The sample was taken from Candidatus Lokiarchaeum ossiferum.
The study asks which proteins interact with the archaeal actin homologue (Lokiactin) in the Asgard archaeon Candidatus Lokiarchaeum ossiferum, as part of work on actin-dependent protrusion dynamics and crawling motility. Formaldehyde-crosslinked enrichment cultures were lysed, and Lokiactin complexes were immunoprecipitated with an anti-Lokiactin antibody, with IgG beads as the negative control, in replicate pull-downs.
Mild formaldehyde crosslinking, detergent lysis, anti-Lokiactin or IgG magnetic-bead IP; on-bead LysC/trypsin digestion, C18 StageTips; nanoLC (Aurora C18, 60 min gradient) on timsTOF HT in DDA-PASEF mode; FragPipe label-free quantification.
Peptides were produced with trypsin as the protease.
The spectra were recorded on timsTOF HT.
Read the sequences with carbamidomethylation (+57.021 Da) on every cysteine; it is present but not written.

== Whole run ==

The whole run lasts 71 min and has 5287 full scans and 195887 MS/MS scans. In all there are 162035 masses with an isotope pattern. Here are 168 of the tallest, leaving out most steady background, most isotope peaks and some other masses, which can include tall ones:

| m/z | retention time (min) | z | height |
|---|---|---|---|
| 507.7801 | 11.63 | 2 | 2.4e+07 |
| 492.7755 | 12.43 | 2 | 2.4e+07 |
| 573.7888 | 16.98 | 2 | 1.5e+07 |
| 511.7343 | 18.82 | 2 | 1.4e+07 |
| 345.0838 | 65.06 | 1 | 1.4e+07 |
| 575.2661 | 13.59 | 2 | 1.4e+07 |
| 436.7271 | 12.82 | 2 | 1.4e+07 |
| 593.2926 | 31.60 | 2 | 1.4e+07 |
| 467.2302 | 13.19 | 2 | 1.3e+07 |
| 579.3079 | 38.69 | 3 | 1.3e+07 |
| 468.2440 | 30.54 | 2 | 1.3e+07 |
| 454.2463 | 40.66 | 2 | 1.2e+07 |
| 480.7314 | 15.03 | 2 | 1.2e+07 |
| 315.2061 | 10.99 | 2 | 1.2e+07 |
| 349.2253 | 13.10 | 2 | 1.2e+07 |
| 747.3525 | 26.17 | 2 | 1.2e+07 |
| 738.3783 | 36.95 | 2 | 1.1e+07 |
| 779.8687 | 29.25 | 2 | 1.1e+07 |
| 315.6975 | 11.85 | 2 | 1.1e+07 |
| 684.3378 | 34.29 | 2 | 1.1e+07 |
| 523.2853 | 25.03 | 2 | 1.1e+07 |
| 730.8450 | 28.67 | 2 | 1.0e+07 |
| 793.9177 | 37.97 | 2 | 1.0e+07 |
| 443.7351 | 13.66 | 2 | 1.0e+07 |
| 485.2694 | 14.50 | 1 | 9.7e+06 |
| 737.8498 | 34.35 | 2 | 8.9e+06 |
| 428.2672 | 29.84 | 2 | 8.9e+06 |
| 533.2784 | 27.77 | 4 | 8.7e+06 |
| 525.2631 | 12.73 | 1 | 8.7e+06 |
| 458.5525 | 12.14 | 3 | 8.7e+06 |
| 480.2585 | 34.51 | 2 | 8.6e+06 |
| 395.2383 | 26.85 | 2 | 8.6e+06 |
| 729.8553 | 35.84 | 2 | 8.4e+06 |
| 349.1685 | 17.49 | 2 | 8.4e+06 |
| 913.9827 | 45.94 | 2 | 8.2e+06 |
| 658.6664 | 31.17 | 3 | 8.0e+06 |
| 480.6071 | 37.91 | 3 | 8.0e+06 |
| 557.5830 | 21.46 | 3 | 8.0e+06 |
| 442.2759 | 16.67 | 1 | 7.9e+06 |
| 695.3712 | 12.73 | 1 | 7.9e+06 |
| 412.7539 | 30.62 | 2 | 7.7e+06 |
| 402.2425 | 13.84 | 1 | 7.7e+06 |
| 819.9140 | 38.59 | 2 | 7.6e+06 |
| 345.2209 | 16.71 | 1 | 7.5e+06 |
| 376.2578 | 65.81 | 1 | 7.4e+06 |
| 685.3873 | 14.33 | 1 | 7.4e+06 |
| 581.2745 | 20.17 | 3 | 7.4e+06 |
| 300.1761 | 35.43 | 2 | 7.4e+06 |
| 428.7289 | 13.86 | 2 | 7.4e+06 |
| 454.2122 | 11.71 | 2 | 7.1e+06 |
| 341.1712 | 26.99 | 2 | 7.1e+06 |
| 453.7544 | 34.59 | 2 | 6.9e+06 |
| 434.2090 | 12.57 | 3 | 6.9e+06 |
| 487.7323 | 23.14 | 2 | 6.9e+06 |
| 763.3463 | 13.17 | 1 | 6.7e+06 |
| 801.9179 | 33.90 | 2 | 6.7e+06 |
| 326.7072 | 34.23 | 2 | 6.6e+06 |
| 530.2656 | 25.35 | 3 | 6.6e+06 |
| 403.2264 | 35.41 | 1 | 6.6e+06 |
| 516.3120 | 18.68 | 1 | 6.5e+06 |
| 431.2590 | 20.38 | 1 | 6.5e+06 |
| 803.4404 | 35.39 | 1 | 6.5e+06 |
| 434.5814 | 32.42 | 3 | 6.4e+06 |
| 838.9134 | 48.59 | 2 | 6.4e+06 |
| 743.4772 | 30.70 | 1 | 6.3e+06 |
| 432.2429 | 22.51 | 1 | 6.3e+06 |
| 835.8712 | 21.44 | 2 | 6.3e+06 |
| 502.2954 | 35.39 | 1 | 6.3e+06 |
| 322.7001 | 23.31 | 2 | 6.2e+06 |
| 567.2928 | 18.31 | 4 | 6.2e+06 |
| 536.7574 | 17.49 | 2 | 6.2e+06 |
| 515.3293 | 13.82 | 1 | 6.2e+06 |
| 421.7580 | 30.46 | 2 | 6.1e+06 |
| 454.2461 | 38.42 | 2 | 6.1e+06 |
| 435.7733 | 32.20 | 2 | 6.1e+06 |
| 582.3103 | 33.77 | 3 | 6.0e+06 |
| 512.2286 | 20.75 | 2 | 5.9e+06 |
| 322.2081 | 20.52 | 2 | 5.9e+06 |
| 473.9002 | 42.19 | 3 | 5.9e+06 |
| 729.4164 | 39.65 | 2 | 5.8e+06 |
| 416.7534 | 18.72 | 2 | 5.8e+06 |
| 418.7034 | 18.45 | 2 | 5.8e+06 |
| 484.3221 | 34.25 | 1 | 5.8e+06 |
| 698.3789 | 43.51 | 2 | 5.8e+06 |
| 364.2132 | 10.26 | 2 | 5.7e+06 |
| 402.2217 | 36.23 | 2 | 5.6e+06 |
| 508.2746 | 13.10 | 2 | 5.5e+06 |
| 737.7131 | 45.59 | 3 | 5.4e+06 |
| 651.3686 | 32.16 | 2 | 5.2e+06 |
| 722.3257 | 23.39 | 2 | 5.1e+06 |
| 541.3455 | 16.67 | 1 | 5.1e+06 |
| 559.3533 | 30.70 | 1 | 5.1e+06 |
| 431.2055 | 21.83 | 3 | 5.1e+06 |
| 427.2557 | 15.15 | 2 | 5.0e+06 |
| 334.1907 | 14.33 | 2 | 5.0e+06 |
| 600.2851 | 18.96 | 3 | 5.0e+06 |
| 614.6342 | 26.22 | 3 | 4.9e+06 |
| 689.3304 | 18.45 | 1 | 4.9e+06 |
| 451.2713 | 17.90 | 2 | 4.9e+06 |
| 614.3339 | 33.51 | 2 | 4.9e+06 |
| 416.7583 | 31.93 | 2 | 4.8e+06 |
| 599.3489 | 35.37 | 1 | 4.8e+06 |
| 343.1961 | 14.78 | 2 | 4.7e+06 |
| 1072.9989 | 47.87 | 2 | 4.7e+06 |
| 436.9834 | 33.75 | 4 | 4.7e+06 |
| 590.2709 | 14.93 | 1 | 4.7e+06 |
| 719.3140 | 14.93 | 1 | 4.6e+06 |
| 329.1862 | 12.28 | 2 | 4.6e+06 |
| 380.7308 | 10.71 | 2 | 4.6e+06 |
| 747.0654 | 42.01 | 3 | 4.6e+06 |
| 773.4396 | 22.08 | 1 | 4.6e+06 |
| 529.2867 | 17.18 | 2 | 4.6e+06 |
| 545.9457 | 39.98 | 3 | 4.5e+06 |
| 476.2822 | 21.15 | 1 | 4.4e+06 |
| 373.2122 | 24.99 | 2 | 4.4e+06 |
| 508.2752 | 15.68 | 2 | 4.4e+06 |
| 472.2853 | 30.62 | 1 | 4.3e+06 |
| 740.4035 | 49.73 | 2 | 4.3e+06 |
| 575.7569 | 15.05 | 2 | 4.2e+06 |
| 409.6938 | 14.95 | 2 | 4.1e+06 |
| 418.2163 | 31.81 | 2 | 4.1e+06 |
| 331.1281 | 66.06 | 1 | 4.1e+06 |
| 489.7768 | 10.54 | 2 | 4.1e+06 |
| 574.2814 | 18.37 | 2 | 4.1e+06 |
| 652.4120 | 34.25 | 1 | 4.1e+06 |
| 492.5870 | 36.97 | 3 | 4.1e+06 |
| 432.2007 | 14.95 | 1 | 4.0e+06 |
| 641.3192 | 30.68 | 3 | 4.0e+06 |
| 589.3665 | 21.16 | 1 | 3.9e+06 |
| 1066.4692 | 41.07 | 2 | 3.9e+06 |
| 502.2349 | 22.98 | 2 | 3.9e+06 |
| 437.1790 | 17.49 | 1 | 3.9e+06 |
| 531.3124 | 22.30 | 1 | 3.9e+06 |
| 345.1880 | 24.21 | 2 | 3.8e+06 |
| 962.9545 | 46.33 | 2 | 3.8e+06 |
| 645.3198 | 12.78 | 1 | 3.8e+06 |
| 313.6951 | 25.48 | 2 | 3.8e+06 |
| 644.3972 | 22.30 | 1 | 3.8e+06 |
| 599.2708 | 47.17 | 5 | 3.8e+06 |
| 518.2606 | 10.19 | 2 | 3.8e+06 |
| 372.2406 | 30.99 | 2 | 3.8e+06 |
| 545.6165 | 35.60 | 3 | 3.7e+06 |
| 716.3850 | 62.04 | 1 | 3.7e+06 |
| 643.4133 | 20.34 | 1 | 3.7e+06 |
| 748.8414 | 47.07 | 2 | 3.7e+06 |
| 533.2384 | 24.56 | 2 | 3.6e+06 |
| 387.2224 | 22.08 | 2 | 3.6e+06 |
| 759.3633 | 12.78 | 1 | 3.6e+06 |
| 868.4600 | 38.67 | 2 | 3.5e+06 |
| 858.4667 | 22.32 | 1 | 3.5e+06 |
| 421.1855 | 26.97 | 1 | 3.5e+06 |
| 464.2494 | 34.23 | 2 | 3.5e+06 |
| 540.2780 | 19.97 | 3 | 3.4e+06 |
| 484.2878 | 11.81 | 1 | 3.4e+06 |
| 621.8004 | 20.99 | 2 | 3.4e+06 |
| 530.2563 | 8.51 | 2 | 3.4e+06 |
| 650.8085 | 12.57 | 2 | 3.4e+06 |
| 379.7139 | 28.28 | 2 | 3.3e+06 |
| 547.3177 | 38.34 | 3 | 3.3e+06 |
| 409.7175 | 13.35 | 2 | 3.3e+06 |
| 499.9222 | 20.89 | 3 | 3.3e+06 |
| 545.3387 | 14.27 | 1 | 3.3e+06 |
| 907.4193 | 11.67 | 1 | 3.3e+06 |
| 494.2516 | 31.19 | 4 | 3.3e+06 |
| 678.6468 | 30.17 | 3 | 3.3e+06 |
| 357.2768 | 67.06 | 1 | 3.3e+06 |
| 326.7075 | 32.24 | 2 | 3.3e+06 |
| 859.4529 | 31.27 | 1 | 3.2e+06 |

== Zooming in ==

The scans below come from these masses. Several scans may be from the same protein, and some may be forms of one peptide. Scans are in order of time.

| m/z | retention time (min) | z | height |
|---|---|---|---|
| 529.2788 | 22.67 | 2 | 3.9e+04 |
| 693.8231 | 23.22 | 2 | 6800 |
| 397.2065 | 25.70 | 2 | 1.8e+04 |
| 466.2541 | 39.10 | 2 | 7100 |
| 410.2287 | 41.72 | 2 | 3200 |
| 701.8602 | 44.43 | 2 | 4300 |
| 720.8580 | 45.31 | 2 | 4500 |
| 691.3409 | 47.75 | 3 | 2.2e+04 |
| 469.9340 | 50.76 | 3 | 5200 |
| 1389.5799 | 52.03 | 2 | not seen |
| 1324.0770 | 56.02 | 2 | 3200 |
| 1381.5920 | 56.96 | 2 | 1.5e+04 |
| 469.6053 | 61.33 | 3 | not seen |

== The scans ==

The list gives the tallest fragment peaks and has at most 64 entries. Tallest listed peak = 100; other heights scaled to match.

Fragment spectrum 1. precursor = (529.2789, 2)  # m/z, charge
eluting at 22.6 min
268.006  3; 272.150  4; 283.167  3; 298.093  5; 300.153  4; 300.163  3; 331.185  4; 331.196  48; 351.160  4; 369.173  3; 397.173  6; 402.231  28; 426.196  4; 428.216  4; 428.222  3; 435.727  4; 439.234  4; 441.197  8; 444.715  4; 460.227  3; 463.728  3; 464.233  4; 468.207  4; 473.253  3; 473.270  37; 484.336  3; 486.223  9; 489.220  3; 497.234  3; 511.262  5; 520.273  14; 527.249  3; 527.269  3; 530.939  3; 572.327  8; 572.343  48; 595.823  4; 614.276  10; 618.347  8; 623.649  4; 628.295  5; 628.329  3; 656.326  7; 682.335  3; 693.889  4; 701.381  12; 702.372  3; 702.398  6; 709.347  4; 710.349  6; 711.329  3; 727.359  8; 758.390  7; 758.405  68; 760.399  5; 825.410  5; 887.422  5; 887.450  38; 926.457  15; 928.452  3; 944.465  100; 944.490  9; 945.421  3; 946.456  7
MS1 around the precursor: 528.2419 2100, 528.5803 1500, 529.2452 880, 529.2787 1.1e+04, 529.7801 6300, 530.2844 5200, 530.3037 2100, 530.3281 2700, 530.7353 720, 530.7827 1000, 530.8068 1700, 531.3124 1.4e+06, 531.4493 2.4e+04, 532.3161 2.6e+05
Top candidate: LGEGEVAAPSK
Match confidence: 0.99
Also possible: none found
Source protein: Gelsolin-like domain-containing protein (NEF87_004609, A0ABY6HXS0)
Fragment ions: y3 (331.20), y4 (402.23), y5 (473.27), y6 (572.34), y7 (701.38), y8 (758.41), y9 (887.45), y10 (944.47), b3 (300.15), b5 (486.22), b7 (656.33), b8 (727.36), y10-H2O (926.46), y10-H2O^2 (463.73), y10-NH3^2 (464.23), b5-H2O (468.21), b8-H2O (709.35), a7 (628.33), precursor-H2O^2 (520.27)

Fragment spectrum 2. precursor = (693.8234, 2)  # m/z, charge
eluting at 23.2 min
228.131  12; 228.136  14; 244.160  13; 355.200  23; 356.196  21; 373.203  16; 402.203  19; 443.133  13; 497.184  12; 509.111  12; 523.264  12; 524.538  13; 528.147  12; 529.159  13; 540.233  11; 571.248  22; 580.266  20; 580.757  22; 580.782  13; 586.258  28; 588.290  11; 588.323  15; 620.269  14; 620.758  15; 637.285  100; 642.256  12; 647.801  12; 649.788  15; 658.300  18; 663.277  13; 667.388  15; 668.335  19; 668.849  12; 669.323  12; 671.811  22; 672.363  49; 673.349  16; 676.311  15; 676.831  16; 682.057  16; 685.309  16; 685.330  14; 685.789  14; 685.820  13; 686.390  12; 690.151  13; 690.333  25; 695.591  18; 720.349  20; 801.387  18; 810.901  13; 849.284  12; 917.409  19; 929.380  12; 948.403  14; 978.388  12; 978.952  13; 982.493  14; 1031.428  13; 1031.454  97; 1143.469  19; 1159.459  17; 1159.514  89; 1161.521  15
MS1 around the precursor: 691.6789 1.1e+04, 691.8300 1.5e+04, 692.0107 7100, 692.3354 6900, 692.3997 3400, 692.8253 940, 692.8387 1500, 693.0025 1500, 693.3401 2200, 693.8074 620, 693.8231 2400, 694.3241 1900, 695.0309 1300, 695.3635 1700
Top candidate: INQDDEGEIEPK
Match confidence: 0.99
Also possible: none found
Source protein: Uncharacterized protein (NEF87_000856, A0ABY6HMD1)
Fragment ions: y3 (373.20), y6 (672.36), y7 (801.39), y9 (1031.45), y10 (1159.51), y10^2 (580.27), y11^2 (637.29), b2 (228.14), b3 (356.20), b5 (586.26), b10 (1143.47), y3-H2O (355.20), y10-H2O^2 (571.25), precursor-NH3^2 (685.31)

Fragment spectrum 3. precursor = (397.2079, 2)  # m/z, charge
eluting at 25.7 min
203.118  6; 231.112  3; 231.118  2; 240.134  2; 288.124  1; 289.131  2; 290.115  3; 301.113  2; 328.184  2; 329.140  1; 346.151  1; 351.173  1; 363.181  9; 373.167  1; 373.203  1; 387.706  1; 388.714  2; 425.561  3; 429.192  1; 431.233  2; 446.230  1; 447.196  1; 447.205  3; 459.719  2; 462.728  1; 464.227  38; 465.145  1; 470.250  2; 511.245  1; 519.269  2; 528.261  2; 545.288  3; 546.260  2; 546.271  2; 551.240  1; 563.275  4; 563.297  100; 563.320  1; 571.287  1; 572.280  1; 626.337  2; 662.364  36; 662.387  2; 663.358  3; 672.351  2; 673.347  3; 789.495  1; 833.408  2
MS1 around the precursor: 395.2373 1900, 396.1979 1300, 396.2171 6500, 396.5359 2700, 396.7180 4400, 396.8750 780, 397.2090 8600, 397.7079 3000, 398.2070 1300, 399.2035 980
Top candidate: MVVTGMR
Match confidence: 0.85
Also possible: none found
Source protein: TATA-box-binding protein (tbp, A0ABY6HRB7)
Fragment ions: y3 (363.18), y4 (464.23), y5 (563.30), y6 (662.36), b2 (231.12), b4 (431.23), y2-NH3 (289.13), y3-NH3 (346.15), y4-NH3 (447.21), y5-H2O (545.29), y5-NH3 (546.27), internal TGM (290.12)

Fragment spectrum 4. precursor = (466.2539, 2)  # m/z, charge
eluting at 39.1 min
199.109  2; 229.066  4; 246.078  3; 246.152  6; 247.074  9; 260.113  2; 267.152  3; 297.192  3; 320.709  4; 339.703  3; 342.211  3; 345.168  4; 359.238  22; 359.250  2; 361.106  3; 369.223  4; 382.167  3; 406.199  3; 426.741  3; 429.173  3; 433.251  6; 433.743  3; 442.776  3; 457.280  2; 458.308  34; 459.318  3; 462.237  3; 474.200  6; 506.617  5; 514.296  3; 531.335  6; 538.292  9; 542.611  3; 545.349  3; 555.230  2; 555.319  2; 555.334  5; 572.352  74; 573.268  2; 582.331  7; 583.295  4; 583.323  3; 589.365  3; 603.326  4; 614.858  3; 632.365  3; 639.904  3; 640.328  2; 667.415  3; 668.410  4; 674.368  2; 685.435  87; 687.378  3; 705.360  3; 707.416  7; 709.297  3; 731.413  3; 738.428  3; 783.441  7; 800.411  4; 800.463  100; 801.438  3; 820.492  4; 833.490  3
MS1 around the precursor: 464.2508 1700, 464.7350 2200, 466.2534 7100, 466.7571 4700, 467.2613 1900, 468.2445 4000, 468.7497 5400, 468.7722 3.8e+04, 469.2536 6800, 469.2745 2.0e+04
Top candidate: MDLNVIAR
Match confidence: 0.99
Also possible: none found
Source protein: a variant or close relative of TATA-box-binding protein (tbp, A0ABY6HRB7)
Fragment ions: y2 (246.15), y3 (359.24), y4 (458.31), y5 (572.35), y6 (685.44), y7 (800.46), b2 (247.07), b4 (474.20), b5 (573.27), y3-NH3 (342.21), y5-NH3 (555.32), y6-NH3 (668.41), y7-NH3 (783.44), b2-H2O (229.07)

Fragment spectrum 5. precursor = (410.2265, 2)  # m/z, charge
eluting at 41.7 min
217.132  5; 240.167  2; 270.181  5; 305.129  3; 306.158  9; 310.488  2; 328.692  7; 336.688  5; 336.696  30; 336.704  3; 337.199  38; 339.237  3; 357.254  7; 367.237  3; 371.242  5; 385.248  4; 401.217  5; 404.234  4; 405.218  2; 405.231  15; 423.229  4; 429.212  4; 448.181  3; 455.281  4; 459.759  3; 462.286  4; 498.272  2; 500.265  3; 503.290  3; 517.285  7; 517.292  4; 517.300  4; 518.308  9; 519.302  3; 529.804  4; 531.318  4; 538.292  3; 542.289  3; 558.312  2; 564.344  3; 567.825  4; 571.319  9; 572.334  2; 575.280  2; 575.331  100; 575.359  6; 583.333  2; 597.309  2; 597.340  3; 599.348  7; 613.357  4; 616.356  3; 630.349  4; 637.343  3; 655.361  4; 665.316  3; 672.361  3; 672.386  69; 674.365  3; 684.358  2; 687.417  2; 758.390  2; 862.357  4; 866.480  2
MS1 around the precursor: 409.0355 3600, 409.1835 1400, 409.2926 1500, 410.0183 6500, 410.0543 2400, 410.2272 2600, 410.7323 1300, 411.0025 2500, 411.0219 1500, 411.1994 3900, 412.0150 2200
Top candidate: FPGLVMR
Match confidence: 0.98
Also possible: none found
Source protein: TATA-box-binding protein (tbp, A0ABY6HRB7)
Fragment ions: y2 (306.16), y3 (405.23), y4 (518.31), y5 (575.33), y6 (672.39), y6^2 (336.70), y5-NH3 (558.31), y6-NH3 (655.36), a2 (217.13), internal GLV (270.18), internal GLVM (401.22), internal PGLVM (498.27)

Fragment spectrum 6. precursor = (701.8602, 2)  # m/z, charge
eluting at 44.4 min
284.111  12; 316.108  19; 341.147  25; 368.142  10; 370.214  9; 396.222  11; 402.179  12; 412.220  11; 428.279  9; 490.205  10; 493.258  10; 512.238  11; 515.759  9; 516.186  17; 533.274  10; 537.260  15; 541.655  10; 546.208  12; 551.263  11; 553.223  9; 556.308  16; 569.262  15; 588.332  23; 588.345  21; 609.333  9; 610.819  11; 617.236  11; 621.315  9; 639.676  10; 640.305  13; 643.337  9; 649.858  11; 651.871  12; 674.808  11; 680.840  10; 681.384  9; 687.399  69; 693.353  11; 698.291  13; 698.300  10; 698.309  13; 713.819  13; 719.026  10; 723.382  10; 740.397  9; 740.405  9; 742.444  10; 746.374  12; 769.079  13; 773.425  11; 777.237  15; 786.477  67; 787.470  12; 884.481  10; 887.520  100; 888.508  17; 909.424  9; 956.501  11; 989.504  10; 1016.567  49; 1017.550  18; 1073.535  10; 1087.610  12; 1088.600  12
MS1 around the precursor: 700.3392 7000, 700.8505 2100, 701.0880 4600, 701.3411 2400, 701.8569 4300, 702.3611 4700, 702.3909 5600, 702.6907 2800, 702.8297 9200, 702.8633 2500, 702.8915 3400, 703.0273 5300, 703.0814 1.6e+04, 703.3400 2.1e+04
Top candidate: ADEAETVVNDVIK
Match confidence: 0.99
Also possible: none found
Source protein: TATA-box-binding protein (tbp, A0ABY6HRB7)
Fragment ions: y5 (588.33), y6 (687.40), y7 (786.48), y8 (887.52), y9 (1016.57), y10 (1087.61), b5 (516.19), b6 (617.24), b7-H2O (698.30), precursor-NH3^2 (693.35)

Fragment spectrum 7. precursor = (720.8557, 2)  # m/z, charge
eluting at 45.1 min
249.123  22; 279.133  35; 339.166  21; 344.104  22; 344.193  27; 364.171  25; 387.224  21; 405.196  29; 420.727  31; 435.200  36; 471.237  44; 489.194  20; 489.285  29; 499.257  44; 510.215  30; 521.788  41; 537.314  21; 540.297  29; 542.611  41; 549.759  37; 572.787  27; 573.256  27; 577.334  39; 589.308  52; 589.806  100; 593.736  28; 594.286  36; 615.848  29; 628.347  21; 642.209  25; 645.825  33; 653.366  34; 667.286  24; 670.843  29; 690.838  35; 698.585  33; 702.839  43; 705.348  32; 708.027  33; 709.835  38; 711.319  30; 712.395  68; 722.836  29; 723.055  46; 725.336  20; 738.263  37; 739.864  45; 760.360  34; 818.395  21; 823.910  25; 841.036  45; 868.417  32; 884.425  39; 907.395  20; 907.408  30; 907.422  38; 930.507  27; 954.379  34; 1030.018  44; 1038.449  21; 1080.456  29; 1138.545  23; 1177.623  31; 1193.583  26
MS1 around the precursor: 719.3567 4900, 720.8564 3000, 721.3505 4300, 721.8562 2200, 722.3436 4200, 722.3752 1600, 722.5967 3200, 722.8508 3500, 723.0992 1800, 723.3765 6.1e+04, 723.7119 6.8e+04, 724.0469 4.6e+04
Top candidate: FTATIFEETEPR
Match confidence: 0.50
Also possible: none found
Source protein: Protein NEF87_004020 (NEF87_004020, A0ABY6HWD8), if the peptide is right
Fragment ions: y6 (760.36), y7 (907.42), b2 (249.12)

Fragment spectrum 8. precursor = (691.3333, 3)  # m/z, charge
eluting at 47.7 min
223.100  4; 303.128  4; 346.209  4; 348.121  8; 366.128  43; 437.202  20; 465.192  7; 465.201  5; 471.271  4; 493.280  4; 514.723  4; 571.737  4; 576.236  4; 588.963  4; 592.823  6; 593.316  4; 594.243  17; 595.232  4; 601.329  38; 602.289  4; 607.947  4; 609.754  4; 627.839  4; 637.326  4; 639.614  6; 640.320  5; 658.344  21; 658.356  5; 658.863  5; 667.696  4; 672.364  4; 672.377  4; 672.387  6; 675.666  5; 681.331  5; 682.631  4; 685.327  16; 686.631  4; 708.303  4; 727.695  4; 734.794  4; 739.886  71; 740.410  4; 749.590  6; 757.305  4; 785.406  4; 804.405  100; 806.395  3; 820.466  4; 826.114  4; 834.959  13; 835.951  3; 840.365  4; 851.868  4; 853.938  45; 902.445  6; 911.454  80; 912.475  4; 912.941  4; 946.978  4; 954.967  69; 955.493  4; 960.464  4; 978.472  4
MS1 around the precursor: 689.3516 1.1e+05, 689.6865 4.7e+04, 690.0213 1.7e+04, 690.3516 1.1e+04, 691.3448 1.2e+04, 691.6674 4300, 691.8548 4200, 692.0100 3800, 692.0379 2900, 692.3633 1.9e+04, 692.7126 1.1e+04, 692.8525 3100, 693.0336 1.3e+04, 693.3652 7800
Top candidate: YSDVEYNPERFPGLVMR
Match confidence: 0.99
Also possible: none found
Source protein: TATA-box-binding protein (tbp, A0ABY6HRB7)
Fragment ions: y6 (672.39), y10^2 (601.33), y11^2 (658.36), y12^2 (739.89), y13^2 (804.41), y14^2 (853.94), y15^2 (911.45), y16^2 (954.97), b3 (366.13), b4 (465.20), b5 (594.24), b6 (757.31), y10-NH3^2 (592.82), y15-H2O^2 (902.45), b3-H2O (348.12), b5-H2O (576.24), a4 (437.20), precursor-H2O^3 (685.33), y11^2 13C (658.86)

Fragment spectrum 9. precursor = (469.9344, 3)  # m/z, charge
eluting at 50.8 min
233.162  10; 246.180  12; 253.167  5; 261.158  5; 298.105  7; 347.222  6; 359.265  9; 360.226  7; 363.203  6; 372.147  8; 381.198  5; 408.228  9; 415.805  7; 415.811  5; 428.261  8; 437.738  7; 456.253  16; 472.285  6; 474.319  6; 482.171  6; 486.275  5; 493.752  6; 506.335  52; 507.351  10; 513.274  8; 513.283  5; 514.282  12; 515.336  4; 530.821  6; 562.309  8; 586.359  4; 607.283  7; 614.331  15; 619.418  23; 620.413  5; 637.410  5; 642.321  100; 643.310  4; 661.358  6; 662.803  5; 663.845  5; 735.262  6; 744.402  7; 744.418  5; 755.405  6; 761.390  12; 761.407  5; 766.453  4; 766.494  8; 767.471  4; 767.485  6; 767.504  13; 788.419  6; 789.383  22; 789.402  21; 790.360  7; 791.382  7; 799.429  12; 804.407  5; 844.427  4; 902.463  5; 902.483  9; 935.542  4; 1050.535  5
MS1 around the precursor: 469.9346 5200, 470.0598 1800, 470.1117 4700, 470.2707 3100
Top candidate: LRGEGEFLFLVK
Match confidence: 0.99
Also possible: none found
Source protein: Uncharacterized protein (NEF87_000856, A0ABY6HMD1)
Fragment ions: y2 (246.18), y3 (359.27), y4 (506.34), y5 (619.42), y6 (766.49), b4 (456.25), b5 (513.27), b6 (642.32), b7 (789.38), b8 (902.46), y8-NH3 (935.54), b2-NH3 (253.17), a4 (428.26), a7 (761.39), internal FL-CO (233.16), internal FL (261.16), internal FLV (360.23), internal FLF (408.23)

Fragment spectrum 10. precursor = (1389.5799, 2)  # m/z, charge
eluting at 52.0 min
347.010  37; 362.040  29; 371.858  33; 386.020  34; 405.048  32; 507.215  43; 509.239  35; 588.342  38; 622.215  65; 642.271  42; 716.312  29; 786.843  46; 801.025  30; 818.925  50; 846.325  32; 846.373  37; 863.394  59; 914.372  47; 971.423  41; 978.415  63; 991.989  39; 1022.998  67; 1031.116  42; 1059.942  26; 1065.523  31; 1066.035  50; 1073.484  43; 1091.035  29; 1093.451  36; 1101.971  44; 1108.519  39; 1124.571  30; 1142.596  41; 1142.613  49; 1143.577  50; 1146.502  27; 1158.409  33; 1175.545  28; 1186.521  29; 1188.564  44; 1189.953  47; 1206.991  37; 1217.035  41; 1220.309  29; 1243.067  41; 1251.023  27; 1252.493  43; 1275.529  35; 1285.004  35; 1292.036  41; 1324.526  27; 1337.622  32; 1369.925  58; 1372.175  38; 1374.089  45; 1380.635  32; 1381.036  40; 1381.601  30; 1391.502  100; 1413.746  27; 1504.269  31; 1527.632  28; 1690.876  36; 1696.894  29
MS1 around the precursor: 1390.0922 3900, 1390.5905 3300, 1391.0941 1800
Top candidate: EYDVAREPGEEPTFEEEEEM(ox)SFL
Match confidence: 0.90
Also possible: none found
Source protein: TATA-box-binding protein (tbp, A0ABY6HRB7)
Fragment ions: y5 (642.27), b4 (507.22), b7 (863.39), b10 (1146.50), b11 (1275.53), b20^2 (1206.99), b7-NH3 (846.37), b18-H2O^2 (1059.94)

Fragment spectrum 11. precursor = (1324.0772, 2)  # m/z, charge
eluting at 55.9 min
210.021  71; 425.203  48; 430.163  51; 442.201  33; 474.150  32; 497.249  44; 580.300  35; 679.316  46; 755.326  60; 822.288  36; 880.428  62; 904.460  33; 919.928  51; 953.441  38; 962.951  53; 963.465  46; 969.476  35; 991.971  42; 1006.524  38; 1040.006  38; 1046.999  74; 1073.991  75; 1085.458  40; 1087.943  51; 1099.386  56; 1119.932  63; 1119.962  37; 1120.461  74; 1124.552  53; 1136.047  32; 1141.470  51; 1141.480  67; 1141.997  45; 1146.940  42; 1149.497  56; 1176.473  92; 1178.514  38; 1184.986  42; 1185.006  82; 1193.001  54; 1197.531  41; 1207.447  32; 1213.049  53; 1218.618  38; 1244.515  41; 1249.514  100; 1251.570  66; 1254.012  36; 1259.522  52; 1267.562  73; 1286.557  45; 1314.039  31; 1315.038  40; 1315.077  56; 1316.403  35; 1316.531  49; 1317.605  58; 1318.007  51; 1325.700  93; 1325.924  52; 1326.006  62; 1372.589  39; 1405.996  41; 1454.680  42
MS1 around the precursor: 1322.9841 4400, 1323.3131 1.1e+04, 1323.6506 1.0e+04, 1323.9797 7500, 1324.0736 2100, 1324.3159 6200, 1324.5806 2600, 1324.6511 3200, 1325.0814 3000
Top candidate: EYDVAREPGEEPVYEEEEMSFL
Match confidence: 0.90
Also possible: none found
Source protein: a variant or close relative of TATA-box-binding protein (tbp, A0ABY6HRB7)
Fragment ions: y4 (497.25), y6 (755.33), y9 (1176.47), b12 (1372.59), b19^2 (1141.48), b20^2 (1184.99), b21-H2O^2 (1249.51), precursor-H2O^2 (1315.08)

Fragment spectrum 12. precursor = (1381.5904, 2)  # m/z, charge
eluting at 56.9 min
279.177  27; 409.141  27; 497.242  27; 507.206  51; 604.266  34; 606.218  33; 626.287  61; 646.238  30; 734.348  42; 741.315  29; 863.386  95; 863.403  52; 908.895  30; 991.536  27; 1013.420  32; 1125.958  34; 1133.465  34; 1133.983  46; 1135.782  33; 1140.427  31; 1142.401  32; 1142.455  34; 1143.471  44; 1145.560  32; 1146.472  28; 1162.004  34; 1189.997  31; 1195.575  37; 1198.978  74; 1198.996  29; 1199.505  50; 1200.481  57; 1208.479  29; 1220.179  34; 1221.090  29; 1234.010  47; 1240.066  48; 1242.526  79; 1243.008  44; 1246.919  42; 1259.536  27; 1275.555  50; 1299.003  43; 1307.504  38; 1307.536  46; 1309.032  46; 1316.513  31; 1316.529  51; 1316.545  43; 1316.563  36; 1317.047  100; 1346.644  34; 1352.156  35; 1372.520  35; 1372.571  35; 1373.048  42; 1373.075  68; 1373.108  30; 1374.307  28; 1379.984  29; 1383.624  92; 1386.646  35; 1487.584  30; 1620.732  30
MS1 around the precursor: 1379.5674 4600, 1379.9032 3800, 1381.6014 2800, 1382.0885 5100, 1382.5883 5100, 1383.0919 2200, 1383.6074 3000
Compared with scan 10, the neutral mass is about 15.98 Da lighter. The peaks in common include that scan's b4, b7 and b11. Shifted by that mass, divided by the ion's charge: scan 10's b20^2 to 1199.00, y5 to 626.29.
Top candidate: EYDVAREPGEEPTFEEEEEMSFL
Match confidence: 0.99
Also possible: none found
Source protein: TATA-box-binding protein (tbp, A0ABY6HRB7)
Fragment ions: y4 (497.24), y5 (626.29), y8 (1013.42), y9 (1142.46), y22^2 (1317.05), b4 (507.21), b6 (734.35), b7 (863.39), b11 (1275.56), b14 (1620.73), b19^2 (1133.47), b20^2 (1199.00), b21^2 (1242.53), b20-H2O^2 (1190.00), b21-NH3^2 (1234.01), b22-NH3^2 (1307.54), precursor-H2O^2 (1372.57), precursor-NH3^2 (1373.08), internal PTFEE (604.27), b20^2 13C (1199.51)

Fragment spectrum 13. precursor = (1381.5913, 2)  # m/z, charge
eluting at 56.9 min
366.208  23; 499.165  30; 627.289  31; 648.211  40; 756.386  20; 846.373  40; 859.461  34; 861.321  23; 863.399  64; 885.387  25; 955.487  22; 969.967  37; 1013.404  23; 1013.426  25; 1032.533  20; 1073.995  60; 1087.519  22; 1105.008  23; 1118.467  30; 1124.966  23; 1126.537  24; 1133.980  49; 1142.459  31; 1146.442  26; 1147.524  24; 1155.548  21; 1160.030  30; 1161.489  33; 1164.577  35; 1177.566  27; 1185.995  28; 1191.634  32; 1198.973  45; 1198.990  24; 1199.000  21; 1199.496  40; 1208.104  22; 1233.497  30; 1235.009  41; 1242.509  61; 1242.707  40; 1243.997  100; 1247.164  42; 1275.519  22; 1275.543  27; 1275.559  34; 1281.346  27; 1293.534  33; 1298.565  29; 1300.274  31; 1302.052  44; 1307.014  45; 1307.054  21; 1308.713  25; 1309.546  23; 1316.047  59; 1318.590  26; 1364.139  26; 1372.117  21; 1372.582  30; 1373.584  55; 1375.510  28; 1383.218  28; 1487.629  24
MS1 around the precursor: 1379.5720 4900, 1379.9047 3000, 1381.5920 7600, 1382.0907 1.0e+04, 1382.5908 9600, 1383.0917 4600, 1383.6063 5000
The same precursor as scan 12 and at about the same time. The peaks in common include that scan's b7, b11, b20^2, b21^2, y8 and y9.
Top candidate: EYDVAREPGEEPTFEEEEEMSFL
Match confidence: 0.90
Also possible: none found
Source protein: TATA-box-binding protein (tbp, A0ABY6HRB7)
Fragment ions: y3 (366.21), y8 (1013.40), y9 (1142.46), y12 (1487.63), b7 (863.40), b11 (1275.54), b12 (1372.58), b20^2 (1198.99), b21^2 (1242.51), b22^2 (1316.05), b7-NH3 (846.37), b19-NH3^2 (1124.97), b21-H2O^2 (1233.50), b22-H2O^2 (1307.05), b20^2 13C (1199.50)

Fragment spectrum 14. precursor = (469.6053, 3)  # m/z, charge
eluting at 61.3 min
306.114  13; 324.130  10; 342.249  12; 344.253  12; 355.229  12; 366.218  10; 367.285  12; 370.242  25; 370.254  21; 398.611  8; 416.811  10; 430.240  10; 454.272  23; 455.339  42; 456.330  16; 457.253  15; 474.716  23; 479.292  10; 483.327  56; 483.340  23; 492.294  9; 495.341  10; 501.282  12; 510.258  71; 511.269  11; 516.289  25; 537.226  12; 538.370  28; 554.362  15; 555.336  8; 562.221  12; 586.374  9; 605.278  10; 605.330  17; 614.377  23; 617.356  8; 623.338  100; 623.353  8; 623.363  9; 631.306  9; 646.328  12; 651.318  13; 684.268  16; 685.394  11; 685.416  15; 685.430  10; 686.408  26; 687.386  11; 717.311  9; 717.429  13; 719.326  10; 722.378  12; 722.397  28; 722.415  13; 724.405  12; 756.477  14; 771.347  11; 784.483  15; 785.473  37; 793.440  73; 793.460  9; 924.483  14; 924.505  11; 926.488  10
Top candidate: KGAIIMAVLSEFK
Match confidence: 0.99
Also possible: none found
Source protein: Gelsolin-like domain-containing protein (NEF87_004609, A0ABY6HXS0)
Fragment ions: y4 (510.26), y5 (623.34), y6 (722.42), y7 (793.44), y8 (924.48), b4 (370.24), b5 (483.33), b6 (614.38), b7 (685.42), b8 (784.48), y5-H2O (605.33), a4 (342.25), a6 (586.37), a8 (756.48)

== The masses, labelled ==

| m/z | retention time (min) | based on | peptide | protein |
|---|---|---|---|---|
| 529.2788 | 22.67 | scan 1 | LGEGEVAAPSK | Gelsolin-like domain-containing protein (A0ABY6HXS0) |
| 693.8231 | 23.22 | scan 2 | INQDDEGEIEPK | Uncharacterized protein (A0ABY6HMD1) |
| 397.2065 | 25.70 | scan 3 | MVVTGMR | tbp |
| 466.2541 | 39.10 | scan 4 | MDLNVIAR | a variant or close relative of tbp |
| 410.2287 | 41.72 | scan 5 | FPGLVMR | tbp |
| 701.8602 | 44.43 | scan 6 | ADEAETVVNDVIK | tbp |
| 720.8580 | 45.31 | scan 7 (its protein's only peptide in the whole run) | FTATIFEETEPR (uncertain) | Protein NEF87_004020 (A0ABY6HWD8), if the peptide is right (rests on one peptide) |
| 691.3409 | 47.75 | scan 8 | YSDVEYNPERFPGLVMR | tbp |
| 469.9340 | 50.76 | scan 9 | LRGEGEFLFLVK | Uncharacterized protein (A0ABY6HMD1) |
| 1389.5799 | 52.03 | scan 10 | EYDVAREPGEEPTFEEEEEM(ox)SFL | tbp |
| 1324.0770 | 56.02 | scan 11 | EYDVAREPGEEPVYEEEEMSFL | a variant or close relative of tbp |
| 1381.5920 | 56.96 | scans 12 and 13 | EYDVAREPGEEPTFEEEEEMSFL | tbp |
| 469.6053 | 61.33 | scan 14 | KGAIIMAVLSEFK | Gelsolin-like domain-containing protein (A0ABY6HXS0) |

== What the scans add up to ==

- Scans 1 and 14: 2 peptides of Gelsolin-like domain-containing protein (NEF87_004609, A0ABY6HXS0). These scans cover residues 127-137 and 172-184 of its 240 residues.
- Scans 2 and 9: 2 peptides of Uncharacterized protein (NEF87_000856, A0ABY6HMD1). These scans cover residues 12-23 and 238-249 of its 422 residues.
- Scans 3, 4, 5, 6, 8, 10, 11, 12 and 13: 7 peptides of TATA-box-binding protein (tbp, A0ABY6HRB7) or of its close relatives.